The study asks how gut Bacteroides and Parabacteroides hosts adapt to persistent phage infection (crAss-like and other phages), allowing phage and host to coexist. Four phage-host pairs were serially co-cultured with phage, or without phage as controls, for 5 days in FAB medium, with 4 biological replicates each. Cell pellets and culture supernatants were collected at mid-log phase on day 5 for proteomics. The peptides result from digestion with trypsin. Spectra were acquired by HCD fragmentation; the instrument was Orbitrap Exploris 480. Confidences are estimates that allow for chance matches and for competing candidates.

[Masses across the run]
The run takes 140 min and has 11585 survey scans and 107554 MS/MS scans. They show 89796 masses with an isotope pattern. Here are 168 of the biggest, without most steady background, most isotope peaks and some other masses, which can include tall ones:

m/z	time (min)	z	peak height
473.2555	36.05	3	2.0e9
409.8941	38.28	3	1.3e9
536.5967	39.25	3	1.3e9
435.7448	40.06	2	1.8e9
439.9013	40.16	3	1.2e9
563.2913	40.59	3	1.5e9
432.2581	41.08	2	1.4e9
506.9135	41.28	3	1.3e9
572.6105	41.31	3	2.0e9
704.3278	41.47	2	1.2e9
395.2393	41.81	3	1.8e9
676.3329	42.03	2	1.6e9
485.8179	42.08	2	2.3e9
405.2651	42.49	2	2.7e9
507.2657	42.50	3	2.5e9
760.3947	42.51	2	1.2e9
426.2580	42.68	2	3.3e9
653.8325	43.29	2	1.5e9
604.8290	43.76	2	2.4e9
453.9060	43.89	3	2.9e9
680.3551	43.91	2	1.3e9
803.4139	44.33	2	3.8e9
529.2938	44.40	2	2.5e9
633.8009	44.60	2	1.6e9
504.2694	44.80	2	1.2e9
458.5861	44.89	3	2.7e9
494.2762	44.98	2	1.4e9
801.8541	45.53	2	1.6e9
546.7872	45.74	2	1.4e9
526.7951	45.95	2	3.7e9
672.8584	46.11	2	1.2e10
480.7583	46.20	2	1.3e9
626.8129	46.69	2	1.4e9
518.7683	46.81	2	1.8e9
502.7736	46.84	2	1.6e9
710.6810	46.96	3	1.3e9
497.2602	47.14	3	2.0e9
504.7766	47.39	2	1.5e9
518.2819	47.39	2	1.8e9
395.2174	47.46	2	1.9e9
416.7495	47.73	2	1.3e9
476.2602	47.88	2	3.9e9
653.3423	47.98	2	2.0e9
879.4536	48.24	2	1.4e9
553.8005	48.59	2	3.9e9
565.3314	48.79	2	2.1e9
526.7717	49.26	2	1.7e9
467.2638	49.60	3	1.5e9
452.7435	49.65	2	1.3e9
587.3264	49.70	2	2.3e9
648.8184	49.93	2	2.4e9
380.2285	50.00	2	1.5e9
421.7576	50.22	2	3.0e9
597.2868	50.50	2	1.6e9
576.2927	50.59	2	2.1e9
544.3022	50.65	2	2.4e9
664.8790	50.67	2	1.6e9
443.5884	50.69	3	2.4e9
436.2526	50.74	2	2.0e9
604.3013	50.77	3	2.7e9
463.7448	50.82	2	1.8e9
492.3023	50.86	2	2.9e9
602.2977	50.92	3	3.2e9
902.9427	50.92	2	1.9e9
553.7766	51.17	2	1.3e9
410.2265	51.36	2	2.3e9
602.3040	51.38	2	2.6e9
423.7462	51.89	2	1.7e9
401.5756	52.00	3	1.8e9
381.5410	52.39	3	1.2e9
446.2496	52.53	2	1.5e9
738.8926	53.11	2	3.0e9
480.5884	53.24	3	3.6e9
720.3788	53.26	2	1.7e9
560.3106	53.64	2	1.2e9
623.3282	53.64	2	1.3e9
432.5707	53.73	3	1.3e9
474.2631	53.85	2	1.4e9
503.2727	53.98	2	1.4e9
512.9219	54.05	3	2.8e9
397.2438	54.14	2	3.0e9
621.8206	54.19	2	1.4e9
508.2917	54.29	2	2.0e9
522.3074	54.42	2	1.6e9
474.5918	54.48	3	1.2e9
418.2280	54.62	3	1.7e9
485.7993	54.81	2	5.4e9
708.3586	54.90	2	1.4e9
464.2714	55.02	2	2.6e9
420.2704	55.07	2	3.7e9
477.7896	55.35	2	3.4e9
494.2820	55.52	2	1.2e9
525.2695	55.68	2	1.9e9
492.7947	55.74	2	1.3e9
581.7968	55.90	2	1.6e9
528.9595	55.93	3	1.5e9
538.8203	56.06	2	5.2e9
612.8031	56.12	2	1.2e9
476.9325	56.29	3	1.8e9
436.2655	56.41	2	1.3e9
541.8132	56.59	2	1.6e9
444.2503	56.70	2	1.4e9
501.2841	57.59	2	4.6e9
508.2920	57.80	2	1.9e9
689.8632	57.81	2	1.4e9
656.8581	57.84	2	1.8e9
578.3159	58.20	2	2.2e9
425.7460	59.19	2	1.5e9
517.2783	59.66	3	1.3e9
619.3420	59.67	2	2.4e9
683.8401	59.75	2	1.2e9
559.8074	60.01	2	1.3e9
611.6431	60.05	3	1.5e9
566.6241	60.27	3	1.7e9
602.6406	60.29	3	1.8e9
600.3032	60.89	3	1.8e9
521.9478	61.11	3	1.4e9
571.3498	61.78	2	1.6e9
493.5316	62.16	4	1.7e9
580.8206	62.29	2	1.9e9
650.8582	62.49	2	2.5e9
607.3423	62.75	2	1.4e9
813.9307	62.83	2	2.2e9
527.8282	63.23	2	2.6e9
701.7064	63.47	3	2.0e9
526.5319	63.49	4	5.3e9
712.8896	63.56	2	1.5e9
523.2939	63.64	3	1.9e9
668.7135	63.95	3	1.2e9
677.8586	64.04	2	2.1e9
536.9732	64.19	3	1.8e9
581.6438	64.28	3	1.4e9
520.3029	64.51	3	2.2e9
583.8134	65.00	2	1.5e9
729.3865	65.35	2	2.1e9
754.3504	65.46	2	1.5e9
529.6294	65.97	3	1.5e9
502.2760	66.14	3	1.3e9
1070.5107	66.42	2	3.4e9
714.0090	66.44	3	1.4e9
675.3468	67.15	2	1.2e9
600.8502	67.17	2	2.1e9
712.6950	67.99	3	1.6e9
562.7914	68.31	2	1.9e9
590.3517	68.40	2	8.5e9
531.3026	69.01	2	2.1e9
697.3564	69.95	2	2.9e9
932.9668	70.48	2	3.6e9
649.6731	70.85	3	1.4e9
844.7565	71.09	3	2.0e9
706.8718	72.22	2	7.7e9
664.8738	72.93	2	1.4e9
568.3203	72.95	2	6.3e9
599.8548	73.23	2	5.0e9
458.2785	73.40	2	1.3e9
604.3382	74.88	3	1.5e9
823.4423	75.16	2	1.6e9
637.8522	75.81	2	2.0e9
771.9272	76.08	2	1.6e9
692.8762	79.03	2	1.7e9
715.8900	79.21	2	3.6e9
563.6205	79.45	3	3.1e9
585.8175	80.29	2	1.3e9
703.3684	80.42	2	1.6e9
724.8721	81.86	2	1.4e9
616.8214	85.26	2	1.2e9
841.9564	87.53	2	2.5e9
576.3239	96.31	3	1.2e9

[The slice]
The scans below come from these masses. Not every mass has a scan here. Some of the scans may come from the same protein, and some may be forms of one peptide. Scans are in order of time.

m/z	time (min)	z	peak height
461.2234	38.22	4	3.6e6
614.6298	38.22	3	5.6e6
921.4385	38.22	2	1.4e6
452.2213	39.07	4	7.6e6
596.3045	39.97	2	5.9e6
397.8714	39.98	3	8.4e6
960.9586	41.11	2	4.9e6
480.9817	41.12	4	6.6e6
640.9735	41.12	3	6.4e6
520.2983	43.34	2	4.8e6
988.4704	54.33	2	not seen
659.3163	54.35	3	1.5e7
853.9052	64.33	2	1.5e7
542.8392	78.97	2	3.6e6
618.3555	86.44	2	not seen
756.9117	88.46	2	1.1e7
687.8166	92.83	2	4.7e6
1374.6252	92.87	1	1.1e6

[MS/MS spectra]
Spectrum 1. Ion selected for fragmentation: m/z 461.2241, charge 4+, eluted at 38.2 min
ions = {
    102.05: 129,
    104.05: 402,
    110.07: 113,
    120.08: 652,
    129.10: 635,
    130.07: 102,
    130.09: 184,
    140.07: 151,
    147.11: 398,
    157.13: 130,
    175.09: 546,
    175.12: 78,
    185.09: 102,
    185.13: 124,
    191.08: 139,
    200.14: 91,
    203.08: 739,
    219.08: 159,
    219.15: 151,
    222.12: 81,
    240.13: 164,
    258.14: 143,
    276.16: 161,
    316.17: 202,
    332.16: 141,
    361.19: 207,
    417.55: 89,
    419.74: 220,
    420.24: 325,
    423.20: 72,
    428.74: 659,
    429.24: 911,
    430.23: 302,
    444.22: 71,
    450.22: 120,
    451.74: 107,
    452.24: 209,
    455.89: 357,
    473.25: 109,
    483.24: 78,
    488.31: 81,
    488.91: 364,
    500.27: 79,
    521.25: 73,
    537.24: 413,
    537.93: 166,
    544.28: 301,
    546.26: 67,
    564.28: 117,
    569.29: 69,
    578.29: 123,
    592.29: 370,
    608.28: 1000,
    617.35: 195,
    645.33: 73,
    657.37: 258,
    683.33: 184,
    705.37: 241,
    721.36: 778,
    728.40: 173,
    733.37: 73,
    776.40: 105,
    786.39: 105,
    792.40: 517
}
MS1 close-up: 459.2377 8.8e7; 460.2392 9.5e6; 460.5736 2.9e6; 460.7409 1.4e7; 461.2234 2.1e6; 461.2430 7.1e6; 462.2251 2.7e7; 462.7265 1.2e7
Peak labels: 147.11 (y1), 276.16 (y2), 521.25 (y5), 608.28 (y6), 721.36 (y7), 361.19 (y7++), 129.10 (y1-H2O), 130.09 (y1-NH3), 258.14 (y2-H2O), 130.07 (y2-NH3++), 683.33 (y13-NH3++), 102.05 (imm(E)), 104.05 (imm(M)), 110.07 (imm(H))
Candidate peptides:
1. TNIMHNHSVSLSSGTEK [very likely]

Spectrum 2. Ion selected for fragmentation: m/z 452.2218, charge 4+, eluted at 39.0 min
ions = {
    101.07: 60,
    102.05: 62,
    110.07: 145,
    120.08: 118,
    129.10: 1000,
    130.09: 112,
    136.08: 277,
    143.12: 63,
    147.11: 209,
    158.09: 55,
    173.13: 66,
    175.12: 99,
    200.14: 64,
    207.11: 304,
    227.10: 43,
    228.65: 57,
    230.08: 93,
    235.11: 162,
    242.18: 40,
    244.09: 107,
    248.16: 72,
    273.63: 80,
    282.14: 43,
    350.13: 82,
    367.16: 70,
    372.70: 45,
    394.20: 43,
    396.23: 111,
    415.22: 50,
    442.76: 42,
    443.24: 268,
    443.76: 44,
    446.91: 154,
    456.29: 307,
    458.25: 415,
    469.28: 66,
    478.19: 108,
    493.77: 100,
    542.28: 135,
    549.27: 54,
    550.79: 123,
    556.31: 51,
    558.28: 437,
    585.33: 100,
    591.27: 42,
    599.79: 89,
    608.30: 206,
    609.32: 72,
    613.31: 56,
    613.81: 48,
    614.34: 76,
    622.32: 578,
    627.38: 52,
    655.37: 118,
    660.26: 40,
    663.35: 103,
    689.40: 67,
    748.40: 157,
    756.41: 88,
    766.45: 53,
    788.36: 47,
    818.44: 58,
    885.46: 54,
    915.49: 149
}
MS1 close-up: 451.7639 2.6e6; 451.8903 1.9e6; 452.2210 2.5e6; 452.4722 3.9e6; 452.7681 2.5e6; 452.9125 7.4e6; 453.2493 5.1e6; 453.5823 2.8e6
Peak labels: no assignments
Candidate peptides: no confident match

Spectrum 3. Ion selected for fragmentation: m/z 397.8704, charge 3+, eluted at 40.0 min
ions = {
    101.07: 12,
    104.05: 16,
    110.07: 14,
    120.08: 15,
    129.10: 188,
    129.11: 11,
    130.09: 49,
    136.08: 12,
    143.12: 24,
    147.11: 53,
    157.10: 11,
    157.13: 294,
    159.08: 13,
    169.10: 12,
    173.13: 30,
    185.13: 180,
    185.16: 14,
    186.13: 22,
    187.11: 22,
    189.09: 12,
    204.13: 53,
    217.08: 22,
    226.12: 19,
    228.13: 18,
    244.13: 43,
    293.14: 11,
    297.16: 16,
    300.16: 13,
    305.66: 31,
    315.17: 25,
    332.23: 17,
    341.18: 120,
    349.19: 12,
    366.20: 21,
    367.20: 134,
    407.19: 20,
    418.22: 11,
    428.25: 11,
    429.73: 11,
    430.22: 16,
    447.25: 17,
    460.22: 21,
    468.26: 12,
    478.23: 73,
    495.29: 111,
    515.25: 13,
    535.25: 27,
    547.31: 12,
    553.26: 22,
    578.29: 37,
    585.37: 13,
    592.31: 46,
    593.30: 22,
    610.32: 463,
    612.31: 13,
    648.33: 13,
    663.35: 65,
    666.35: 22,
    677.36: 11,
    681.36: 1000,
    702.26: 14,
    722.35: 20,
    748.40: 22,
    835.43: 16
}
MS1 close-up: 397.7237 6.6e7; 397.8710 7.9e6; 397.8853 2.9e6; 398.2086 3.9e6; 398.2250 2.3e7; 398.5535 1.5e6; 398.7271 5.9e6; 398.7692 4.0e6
Peak labels: 147.11 (y1), 332.23 (y3), 447.25 (y4), 578.29 (y5), 677.36 (y6), 748.40 (y7), 217.08 (b2), 515.25 (b5), 129.10 (y1-H2O), 130.09 (y1-NH3), 429.73 (y8-H2O++), 430.22 (y8-NH3++), 189.09 (a2), 101.07 (imm(Q)), 104.05 (imm(M))
Candidate peptides:
1. TDVQAVMDGKK [very likely]
From: DNA-binding response regulator (DWZ32_07315, A0A415NE60, Bacteroides intestinalis)

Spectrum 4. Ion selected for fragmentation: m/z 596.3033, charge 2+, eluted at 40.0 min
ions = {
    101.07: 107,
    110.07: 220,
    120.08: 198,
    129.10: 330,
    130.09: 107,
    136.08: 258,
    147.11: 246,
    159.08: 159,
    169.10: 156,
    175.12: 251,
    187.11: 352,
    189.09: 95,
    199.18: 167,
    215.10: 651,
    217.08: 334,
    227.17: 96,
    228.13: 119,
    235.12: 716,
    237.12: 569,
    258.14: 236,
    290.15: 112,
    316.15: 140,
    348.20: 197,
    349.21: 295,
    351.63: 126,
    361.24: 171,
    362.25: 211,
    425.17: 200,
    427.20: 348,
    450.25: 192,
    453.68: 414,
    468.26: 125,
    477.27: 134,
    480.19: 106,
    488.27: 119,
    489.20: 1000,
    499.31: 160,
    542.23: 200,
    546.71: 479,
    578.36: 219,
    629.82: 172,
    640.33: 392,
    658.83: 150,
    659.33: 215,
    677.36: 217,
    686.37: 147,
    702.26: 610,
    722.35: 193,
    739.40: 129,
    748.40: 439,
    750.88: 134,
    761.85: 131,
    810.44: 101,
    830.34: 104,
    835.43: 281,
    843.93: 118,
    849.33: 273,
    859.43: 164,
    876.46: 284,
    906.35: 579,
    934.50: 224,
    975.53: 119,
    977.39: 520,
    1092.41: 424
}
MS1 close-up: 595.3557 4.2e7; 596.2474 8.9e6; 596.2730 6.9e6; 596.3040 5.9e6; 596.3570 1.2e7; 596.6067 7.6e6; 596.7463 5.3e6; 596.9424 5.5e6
Same neutral mass as scan 3, at another charge and at about the same time. The peaks in common include that scan's b2, y1, y6 and y7.
Peak labels: 147.11 (y1), 677.36 (y6), 748.40 (y7), 876.46 (y8), 975.53 (y9), 488.27 (y9++), 217.08 (b2), 316.15 (b3), 129.10 (y1-H2O), 130.09 (y1-NH3), 859.43 (y8-NH3), 189.09 (a2), 101.07 (imm(Q))
Candidate peptides:
1. TDVQAVMDGKK [very likely]
From: DNA-binding response regulator (DWZ32_07315, A0A415NE60, Bacteroides intestinalis)
Likely also present: TGVVLSNKMDK, charge 2, m/z 596.32; its peaks: 159.08 (b2), 258.14 (b3), 722.35 (y6), 835.43 (y7), 934.50 (y8)

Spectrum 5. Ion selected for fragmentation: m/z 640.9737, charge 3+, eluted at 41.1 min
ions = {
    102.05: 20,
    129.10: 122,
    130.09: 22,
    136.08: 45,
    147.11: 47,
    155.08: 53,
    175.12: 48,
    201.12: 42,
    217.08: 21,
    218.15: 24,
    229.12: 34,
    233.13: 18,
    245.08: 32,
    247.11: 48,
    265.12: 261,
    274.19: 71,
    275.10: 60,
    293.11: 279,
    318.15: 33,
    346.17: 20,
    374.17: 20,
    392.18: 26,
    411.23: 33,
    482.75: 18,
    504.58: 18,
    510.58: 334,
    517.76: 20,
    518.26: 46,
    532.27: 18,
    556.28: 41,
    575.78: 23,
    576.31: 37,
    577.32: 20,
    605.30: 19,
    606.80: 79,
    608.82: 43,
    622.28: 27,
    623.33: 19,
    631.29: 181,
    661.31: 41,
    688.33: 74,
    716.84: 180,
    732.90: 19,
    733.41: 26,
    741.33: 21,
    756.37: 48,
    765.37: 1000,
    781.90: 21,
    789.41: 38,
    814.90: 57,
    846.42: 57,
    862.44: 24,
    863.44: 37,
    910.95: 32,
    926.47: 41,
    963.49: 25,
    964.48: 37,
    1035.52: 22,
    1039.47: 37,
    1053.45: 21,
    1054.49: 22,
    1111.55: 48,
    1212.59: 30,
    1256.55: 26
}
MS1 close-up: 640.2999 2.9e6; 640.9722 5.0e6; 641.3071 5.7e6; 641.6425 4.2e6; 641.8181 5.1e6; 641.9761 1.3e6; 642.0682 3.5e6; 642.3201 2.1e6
Peak labels: 175.12 (y1), 274.19 (y2), 532.27 (y4), 661.31 (y5), 789.41 (y6), 926.47 (y7), 1111.55 (y10), 556.28 (y10++), 1212.59 (y11), 606.80 (y11++), 688.33 (y12++), 716.84 (y13++), 765.37 (y14++), 510.58 (y14+++), 814.90 (y15++), 293.11 (b2), 392.18 (b3), 756.37 (y14-H2O++), 275.10 (b2-H2O), 374.17 (b3-H2O), 102.05 (a1), 265.12 (a2), 155.08 (PG internal), 201.12 (EV-CO internal), 229.12 (EV internal), 318.15 (PGY internal), 136.08 (imm(Y))
Candidate peptides:
1. EYVPGYTGGAHKEEEVR [near certain]
From: Ferrous iron transport protein B (feoB, A0A6N2XJX7, Bacteroides intestinalis)

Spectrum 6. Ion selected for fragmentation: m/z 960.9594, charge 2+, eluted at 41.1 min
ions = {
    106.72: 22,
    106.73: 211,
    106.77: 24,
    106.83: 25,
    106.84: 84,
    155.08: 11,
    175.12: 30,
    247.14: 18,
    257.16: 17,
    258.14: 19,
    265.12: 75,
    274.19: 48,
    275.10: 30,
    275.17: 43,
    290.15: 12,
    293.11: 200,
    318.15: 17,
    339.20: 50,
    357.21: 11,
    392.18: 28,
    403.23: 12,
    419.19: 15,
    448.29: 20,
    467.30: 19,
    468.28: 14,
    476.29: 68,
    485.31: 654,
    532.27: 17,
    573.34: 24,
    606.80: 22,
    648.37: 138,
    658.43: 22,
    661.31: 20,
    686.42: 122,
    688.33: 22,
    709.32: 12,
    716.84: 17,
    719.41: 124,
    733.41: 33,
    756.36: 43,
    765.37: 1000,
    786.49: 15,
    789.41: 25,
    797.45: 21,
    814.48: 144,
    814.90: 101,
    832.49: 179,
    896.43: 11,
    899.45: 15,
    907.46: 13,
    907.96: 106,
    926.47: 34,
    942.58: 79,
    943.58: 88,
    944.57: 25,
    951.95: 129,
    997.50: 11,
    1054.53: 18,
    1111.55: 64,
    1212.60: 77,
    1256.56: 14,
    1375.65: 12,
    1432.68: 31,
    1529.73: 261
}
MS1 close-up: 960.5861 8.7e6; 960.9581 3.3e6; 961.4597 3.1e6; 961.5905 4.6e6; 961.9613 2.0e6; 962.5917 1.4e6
The same neutral mass as scan 5, at another charge and at about the same time. The peaks in common include scan 5's y7, y10, y11, y11++, y12++, y13++, y14++ and y15++.
Peak labels: 175.12 (y1), 274.19 (y2), 403.23 (y3), 532.27 (y4), 661.31 (y5), 789.41 (y6), 926.47 (y7), 997.50 (y8), 1054.53 (y9), 1111.55 (y10), 1212.60 (y11), 606.80 (y11++), 1375.65 (y12), 688.33 (y12++), 1432.68 (y13), 716.84 (y13++), 1529.73 (y14), 765.37 (y14++), 814.90 (y15++), 896.43 (y16++), 293.11 (b2), 392.18 (b3), 709.32 (b6), 257.16 (y2-NH3), 756.36 (y14-H2O++), 275.10 (b2-H2O), 265.12 (a2), 951.95 (p-H2O++), 155.08 (PG internal), 258.14 (KE internal), 318.15 (PGY internal), 419.19 (PGYT internal)
Candidate peptides:
1. EYVPGYTGGAHKEEEVR [near certain]
From: Ferrous iron transport protein B (feoB, A0A6N2XJX7, Bacteroides intestinalis)

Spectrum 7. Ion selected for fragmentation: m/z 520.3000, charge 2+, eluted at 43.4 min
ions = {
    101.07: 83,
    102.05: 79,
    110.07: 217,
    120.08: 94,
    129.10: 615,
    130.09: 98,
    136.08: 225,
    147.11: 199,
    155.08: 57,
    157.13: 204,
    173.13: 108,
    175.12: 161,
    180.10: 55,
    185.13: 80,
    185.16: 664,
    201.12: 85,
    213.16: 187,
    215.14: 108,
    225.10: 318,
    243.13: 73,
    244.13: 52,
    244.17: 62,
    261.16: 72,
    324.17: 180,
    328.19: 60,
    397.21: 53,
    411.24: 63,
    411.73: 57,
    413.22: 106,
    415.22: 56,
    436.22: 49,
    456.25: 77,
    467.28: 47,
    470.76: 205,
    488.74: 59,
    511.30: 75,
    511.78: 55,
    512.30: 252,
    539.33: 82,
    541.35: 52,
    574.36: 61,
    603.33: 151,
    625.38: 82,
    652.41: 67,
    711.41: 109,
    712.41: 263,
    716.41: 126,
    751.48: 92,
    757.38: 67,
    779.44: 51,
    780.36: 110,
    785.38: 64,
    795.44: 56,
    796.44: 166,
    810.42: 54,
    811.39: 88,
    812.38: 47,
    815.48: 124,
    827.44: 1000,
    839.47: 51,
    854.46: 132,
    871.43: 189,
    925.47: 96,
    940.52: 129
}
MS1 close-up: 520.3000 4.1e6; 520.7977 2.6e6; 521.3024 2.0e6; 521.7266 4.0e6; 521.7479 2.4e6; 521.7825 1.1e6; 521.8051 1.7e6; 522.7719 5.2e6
Peak labels: 175.12 (y1), 413.22 (y3), 512.30 (y4), 625.38 (y5), 712.41 (y6), 827.44 (y7), 940.52 (y8), 470.76 (y8++), 213.16 (b2), 328.19 (b3), 415.22 (b4), 810.42 (y7-NH3), 397.21 (b4-H2O), 185.16 (a2), 511.30 (p-H2O++), 511.78 (p-NH3++), 173.13 (SI-CO internal), 201.12 (SI internal), 110.07 (imm(H))
Candidate peptides:
1. VIDSIVTHR [very likely]
2. VLDSIVTHR [long shot]
From: Ferrous iron transport protein B (feoB, A0A6N2XJX7, Bacteroides intestinalis)

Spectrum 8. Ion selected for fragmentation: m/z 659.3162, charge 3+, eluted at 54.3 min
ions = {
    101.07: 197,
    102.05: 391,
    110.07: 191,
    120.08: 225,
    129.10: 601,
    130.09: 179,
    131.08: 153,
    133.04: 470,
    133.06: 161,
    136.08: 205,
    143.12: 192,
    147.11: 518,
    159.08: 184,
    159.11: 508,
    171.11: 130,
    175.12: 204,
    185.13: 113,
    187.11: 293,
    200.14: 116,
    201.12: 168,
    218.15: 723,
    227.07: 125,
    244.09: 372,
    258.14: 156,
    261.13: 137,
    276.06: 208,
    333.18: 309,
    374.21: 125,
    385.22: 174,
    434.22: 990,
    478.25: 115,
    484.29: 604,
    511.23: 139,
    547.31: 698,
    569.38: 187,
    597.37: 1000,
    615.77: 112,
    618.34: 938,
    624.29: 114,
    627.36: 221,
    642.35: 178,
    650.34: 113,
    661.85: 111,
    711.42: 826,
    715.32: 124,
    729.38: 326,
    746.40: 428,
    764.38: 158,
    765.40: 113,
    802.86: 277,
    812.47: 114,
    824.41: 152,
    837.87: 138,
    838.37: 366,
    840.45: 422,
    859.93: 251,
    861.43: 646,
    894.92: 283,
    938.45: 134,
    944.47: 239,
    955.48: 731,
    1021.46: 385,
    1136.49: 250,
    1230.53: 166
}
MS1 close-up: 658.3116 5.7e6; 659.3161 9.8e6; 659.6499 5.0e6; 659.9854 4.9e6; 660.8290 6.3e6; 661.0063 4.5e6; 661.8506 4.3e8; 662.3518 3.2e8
Peak labels: 147.11 (y1), 218.15 (y2), 333.18 (y3), 434.22 (y4), 547.31 (y5), 618.34 (y6), 746.40 (y7), 861.43 (y8), 1021.46 (y9), 511.23 (y9++), 1136.49 (y10), 385.22 (b3), 484.29 (b4), 597.37 (b5), 711.42 (b6), 840.45 (b7), 955.48 (b8), 478.25 (b8++), 1230.53 (b10), 615.77 (b10++), 715.32 (b12++), 129.10 (y1-H2O), 130.09 (y1-NH3), 200.14 (y2-H2O), 201.12 (y2-NH3), 729.38 (y7-NH3), 938.45 (b8-NH3), 569.38 (a5), 812.47 (a7), 185.13 (AI internal), 244.09 (NE internal), 276.06 (DC[+57.0215] internal), 101.07 (imm(Q)), 102.05 (imm(E)), 133.04 (imm(C(cam)))
Candidate peptides:
1. IRDVLNEDC[+57.0215]DQAITDAK [near certain]
From: Ferrous iron transport protein B (feoB, A0A6N2XJX7, Bacteroides intestinalis)

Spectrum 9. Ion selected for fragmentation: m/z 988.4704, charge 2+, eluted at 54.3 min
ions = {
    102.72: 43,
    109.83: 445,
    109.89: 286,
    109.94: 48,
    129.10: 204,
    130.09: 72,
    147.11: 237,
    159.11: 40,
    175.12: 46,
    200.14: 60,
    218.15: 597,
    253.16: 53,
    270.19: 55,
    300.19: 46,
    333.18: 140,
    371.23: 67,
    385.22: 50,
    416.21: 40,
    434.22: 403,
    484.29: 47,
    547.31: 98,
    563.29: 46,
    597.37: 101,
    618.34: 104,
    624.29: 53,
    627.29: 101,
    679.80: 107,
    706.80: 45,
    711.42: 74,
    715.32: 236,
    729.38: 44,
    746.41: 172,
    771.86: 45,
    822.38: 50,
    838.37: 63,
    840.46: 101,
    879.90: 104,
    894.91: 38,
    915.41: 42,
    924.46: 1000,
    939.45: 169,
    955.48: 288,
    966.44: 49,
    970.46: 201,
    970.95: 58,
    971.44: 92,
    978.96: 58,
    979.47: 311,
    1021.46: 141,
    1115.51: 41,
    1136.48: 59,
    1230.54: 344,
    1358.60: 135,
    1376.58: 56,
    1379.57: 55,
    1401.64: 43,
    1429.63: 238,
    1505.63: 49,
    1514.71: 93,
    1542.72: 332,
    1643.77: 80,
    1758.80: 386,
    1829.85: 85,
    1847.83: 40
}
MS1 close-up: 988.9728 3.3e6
The same neutral mass as scan 8, in a different charge state and at about the same time. Shared peaks include that scan's y2, y3, y4, y5, y6, y7, y9 and y10.
Peak labels: 147.11 (y1), 218.15 (y2), 333.18 (y3), 434.22 (y4), 547.31 (y5), 618.34 (y6), 746.41 (y7), 1021.46 (y9), 1136.48 (y10), 1379.57 (y12), 270.19 (b2), 385.22 (b3), 484.29 (b4), 597.37 (b5), 711.42 (b6), 840.46 (b7), 955.48 (b8), 1115.51 (b9), 1230.54 (b10), 1358.60 (b11), 679.80 (b11++), 1429.63 (b12), 715.32 (b12++), 1542.72 (b13), 771.86 (b13++), 1643.77 (b14), 822.38 (b14++), 1758.80 (b15), 879.90 (b15++), 1829.85 (b16), 915.41 (b16++), 129.10 (y1-H2O), 130.09 (y1-NH3), 200.14 (y2-H2O), 416.21 (y4-H2O), 729.38 (y7-NH3), 253.16 (b2-NH3), 706.80 (b12-NH3++), 1401.64 (a12), 979.47 (p-H2O++)
Candidate peptides:
1. IRDVLNEDC[+57.0215]DQAITDAK [near certain]
From: Ferrous iron transport protein B (feoB, A0A6N2XJX7, Bacteroides intestinalis)

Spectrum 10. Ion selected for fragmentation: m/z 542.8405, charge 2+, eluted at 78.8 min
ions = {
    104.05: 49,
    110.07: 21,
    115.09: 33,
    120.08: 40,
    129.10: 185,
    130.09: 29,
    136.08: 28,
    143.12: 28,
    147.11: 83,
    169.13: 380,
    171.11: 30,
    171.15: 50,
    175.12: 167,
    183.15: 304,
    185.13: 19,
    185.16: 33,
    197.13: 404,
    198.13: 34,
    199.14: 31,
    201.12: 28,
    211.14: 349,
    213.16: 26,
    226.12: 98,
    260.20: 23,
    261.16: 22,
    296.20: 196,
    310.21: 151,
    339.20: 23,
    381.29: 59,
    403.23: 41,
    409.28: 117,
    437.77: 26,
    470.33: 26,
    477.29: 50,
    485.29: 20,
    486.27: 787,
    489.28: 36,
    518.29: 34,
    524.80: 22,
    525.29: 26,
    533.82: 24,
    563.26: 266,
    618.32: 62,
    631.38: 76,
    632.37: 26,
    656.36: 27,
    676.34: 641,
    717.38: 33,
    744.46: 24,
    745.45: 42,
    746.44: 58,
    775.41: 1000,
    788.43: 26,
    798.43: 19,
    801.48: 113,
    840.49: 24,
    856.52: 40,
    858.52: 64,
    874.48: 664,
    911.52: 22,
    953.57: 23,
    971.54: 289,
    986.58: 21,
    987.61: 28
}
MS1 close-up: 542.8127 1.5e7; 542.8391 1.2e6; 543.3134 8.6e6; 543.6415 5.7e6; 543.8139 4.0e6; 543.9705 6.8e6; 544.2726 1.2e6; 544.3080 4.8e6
Peak labels: 147.11 (y1), 518.29 (y6), 631.38 (y7), 744.46 (y8), 801.48 (y9), 171.11 (b2), 129.10 (y1-H2O), 130.09 (y1-NH3), 201.12 (y2-NH3), 953.57 (y11-H2O), 477.29 (y11-H2O++), 143.12 (a2)
Candidate peptides:
1. LGIGILSGVGAK [likely]
2. LGIGLLSGVGAK [long shot]
From: Ferrous iron transport protein B (feoB, A0A6N2XJX7, Bacteroides intestinalis)
Likely also present: LPVVLC[+57.0215]LDR, charge 2, m/z 542.81; its peaks: 175.12 (y1), 211.14 (b2), 310.21 (b3), 403.23 (y3), 409.28 (b4), 563.26 (y4), 676.34 (y5), 775.41 (y6), 874.48 (y7), 971.54 (y8)

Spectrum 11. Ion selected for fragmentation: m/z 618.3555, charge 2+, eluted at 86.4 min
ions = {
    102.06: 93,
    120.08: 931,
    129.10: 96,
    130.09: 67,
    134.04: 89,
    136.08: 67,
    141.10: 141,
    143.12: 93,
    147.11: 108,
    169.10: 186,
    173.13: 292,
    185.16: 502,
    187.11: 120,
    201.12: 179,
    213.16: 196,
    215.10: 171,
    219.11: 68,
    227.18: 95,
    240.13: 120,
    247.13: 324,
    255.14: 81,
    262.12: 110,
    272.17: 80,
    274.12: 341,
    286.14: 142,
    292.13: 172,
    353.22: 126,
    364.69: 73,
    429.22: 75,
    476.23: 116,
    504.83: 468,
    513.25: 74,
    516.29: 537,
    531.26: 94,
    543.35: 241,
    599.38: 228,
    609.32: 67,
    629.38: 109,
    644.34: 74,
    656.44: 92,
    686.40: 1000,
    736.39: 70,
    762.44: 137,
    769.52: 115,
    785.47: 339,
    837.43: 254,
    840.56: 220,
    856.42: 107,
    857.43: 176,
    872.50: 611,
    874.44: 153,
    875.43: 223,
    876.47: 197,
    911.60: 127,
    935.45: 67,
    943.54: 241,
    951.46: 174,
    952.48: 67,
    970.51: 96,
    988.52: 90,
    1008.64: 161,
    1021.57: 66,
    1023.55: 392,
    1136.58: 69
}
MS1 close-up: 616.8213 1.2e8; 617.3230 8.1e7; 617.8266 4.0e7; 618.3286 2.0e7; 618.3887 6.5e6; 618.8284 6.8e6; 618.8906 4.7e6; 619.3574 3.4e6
Peak labels: 147.11 (y1), 599.38 (y5), 762.44 (y6), 1023.55 (y8), 213.16 (b2), 129.10 (y1-H2O), 130.09 (y1-NH3), 185.16 (a2), 102.06 (imm(E)), 120.08 (imm(F)), 136.08 (imm(Y))
Candidate peptides:
1. LVFNYPILEK [near certain]
From: DNA-binding response regulator (DWZ32_07315, A0A415NE60, Bacteroides intestinalis)

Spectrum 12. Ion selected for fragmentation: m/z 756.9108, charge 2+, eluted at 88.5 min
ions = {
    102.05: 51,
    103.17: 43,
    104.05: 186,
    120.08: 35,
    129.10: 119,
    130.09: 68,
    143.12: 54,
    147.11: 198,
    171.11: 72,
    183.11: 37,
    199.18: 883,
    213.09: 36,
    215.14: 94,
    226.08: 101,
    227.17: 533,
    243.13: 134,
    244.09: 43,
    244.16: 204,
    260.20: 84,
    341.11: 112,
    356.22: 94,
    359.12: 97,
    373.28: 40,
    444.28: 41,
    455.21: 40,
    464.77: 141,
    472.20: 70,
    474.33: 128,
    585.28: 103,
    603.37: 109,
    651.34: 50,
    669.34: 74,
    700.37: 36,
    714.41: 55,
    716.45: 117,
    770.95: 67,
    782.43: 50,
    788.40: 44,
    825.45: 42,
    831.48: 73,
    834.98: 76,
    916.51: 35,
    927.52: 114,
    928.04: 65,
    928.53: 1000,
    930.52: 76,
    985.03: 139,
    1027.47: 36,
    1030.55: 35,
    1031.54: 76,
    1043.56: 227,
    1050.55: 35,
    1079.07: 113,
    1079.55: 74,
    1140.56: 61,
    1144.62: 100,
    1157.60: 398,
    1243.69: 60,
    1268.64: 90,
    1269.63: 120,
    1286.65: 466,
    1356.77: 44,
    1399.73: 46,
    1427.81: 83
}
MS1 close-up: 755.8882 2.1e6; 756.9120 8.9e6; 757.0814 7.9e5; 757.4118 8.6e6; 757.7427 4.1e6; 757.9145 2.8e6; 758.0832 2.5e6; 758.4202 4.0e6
Peak labels: 147.11 (y1), 260.20 (y2), 373.28 (y3), 474.33 (y4), 603.37 (y5), 716.45 (y6), 831.48 (y7), 928.53 (y8), 464.77 (y8++), 1043.56 (y9), 1157.60 (y10), 1286.65 (y11), 1399.73 (y12), 700.37 (y12++), 227.17 (b2), 356.22 (b3), 585.28 (b5), 129.10 (y1-H2O), 130.09 (y1-NH3), 1268.64 (y11-H2O), 1269.63 (y11-NH3), 199.18 (a2), 213.09 (DP internal), 215.14 (TL internal), 226.08 (EN-H2O internal), 243.13 (LE internal), 244.09 (EN internal), 341.11 (END-H2O internal), 359.12 (END internal), 455.21 (PDLE internal), 472.20 (LEND internal), 669.34 (PDLETL internal), 102.05 (imm(E))
Candidate peptides:
1. LLENDPDLETLIK [near certain]
From: Ferrous iron transport protein B (feoB, A0A6N2XJX7, Bacteroides intestinalis)

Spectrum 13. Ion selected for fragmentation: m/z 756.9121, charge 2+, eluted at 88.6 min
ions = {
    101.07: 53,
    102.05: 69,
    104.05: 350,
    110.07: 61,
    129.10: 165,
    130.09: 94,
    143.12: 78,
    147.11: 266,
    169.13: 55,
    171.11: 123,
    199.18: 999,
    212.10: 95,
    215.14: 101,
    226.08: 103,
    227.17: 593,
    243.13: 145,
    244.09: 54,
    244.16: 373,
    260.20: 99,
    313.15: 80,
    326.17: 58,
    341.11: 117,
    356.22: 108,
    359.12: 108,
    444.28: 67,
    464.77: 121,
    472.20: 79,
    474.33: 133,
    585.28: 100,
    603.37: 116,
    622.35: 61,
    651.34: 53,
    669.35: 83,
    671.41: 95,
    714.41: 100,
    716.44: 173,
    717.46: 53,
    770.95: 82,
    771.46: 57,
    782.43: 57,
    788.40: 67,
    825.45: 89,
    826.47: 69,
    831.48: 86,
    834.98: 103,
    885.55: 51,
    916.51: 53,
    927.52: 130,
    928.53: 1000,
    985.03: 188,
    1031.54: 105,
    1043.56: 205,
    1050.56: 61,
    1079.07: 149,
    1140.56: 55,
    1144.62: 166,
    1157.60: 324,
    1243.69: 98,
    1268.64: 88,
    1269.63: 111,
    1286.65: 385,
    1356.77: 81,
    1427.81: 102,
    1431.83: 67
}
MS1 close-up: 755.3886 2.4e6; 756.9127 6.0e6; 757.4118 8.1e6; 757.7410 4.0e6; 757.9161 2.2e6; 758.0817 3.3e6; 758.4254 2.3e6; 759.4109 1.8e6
The same precursor as scan 12 and at about the same time. Recurring here: scan 12's y4, y5, y7, y8, y8++, y9, y10 and y11.
Peak labels: 147.11 (y1), 260.20 (y2), 474.33 (y4), 603.37 (y5), 831.48 (y7), 928.53 (y8), 464.77 (y8++), 1043.56 (y9), 1157.60 (y10), 1286.65 (y11), 227.17 (b2), 356.22 (b3), 585.28 (b5), 129.10 (y1-H2O), 130.09 (y1-NH3), 1268.64 (y11-H2O), 199.18 (a2), 215.14 (TL internal), 226.08 (EN-H2O internal), 243.13 (LE internal), 244.09 (EN internal), 326.17 (PDL internal), 341.11 (END-H2O internal), 359.12 (END internal), 472.20 (LEND internal), 669.35 (PDLETL internal), 102.05 (imm(E)), 1269.63 (y11-H2O iso1)
Candidate peptides:
1. LLENDPDLETLIK [near certain]
From: Ferrous iron transport protein B (feoB, A0A6N2XJX7, Bacteroides intestinalis)

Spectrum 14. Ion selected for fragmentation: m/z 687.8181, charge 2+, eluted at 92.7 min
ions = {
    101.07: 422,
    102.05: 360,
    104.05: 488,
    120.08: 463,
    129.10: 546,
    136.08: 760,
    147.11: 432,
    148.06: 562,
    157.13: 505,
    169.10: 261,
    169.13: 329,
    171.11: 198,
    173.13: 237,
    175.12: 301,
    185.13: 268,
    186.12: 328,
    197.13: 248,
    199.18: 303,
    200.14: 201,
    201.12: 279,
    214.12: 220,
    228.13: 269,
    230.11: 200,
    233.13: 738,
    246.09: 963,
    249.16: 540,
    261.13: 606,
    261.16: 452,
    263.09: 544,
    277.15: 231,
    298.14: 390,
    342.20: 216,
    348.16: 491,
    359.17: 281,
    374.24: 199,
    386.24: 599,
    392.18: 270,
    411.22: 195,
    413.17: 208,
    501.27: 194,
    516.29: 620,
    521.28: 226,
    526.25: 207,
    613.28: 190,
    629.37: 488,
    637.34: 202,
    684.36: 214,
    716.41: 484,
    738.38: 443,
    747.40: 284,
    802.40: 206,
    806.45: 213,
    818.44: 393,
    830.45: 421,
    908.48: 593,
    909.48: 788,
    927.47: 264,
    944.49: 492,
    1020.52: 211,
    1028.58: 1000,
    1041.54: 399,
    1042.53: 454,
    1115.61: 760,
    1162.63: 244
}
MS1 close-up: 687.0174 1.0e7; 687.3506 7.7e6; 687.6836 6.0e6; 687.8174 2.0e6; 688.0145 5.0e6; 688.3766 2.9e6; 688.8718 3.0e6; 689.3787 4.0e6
Peak labels: 148.06 (y1), 263.09 (y2), 342.20 (b3), 684.36 (b6), 908.48 (b8-H2O), 199.18 (a2), 102.05 (imm(E))
Candidate peptides:
1. ILDIDNLEADDE [very likely]
From: DNA-binding response regulator (DWZ32_07315, A0A415NE60, Bacteroides intestinalis)
Likely also present: LYDPAEISDLNNSINNLR, charge 3, m/z 687.68; its peaks: 175.12 (y1), 277.15 (b2), 392.18 (b3), 516.29 (y4), 629.37 (y5), 716.41 (y6), 802.40 (b7), 830.45 (y7), 944.49 (y8)

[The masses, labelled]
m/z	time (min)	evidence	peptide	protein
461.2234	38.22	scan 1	TNIMHNHSVSLSSGTEK	-
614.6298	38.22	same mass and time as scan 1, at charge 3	TNIMHNHSVSLSSGTEK	-
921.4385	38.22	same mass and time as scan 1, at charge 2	TNIMHNHSVSLSSGTEK	-
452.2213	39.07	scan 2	unlabelled	-
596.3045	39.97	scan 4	TDVQAVMDGKK	DNA-binding response regulator (A0A415NE60)
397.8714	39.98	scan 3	TDVQAVMDGKK	DNA-binding response regulator (A0A415NE60)
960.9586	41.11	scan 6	EYVPGYTGGAHKEEEVR	feoB
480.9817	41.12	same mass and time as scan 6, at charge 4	EYVPGYTGGAHKEEEVR	feoB
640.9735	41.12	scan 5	EYVPGYTGGAHKEEEVR	feoB
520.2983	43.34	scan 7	VIDSIVTHR	feoB
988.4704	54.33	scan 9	IRDVLNEDC[+57.0215]DQAITDAK	feoB
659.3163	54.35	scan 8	IRDVLNEDC[+57.0215]DQAITDAK	feoB
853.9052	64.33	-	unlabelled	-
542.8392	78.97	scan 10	LGIGILSGVGAK (I or L uncertain)	feoB
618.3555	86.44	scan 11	LVFNYPILEK	DNA-binding response regulator (A0A415NE60)
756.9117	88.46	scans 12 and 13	LLENDPDLETLIK	feoB
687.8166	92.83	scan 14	ILDIDNLEADDE	DNA-binding response regulator (A0A415NE60)
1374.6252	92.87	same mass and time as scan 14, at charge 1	ILDIDNLEADDE	DNA-binding response regulator (A0A415NE60)

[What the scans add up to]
- Scans 3, 4, 11 and 14: 3 peptides of DNA-binding response regulator (DWZ32_07315, A0A415NE60, Bacteroides intestinalis). These scans cover residues 120-140 and 231-242 of its 242 residues.
- Scans 5, 6, 7, 8, 9, 10, 12 and 13: 5 peptides of Ferrous iron transport protein B (feoB, A0A6N2XJX7, Bacteroides intestinalis). These scans cover residues 297-313, 359-371, 390-406, 431-439 and 723-734 of its 823 residues.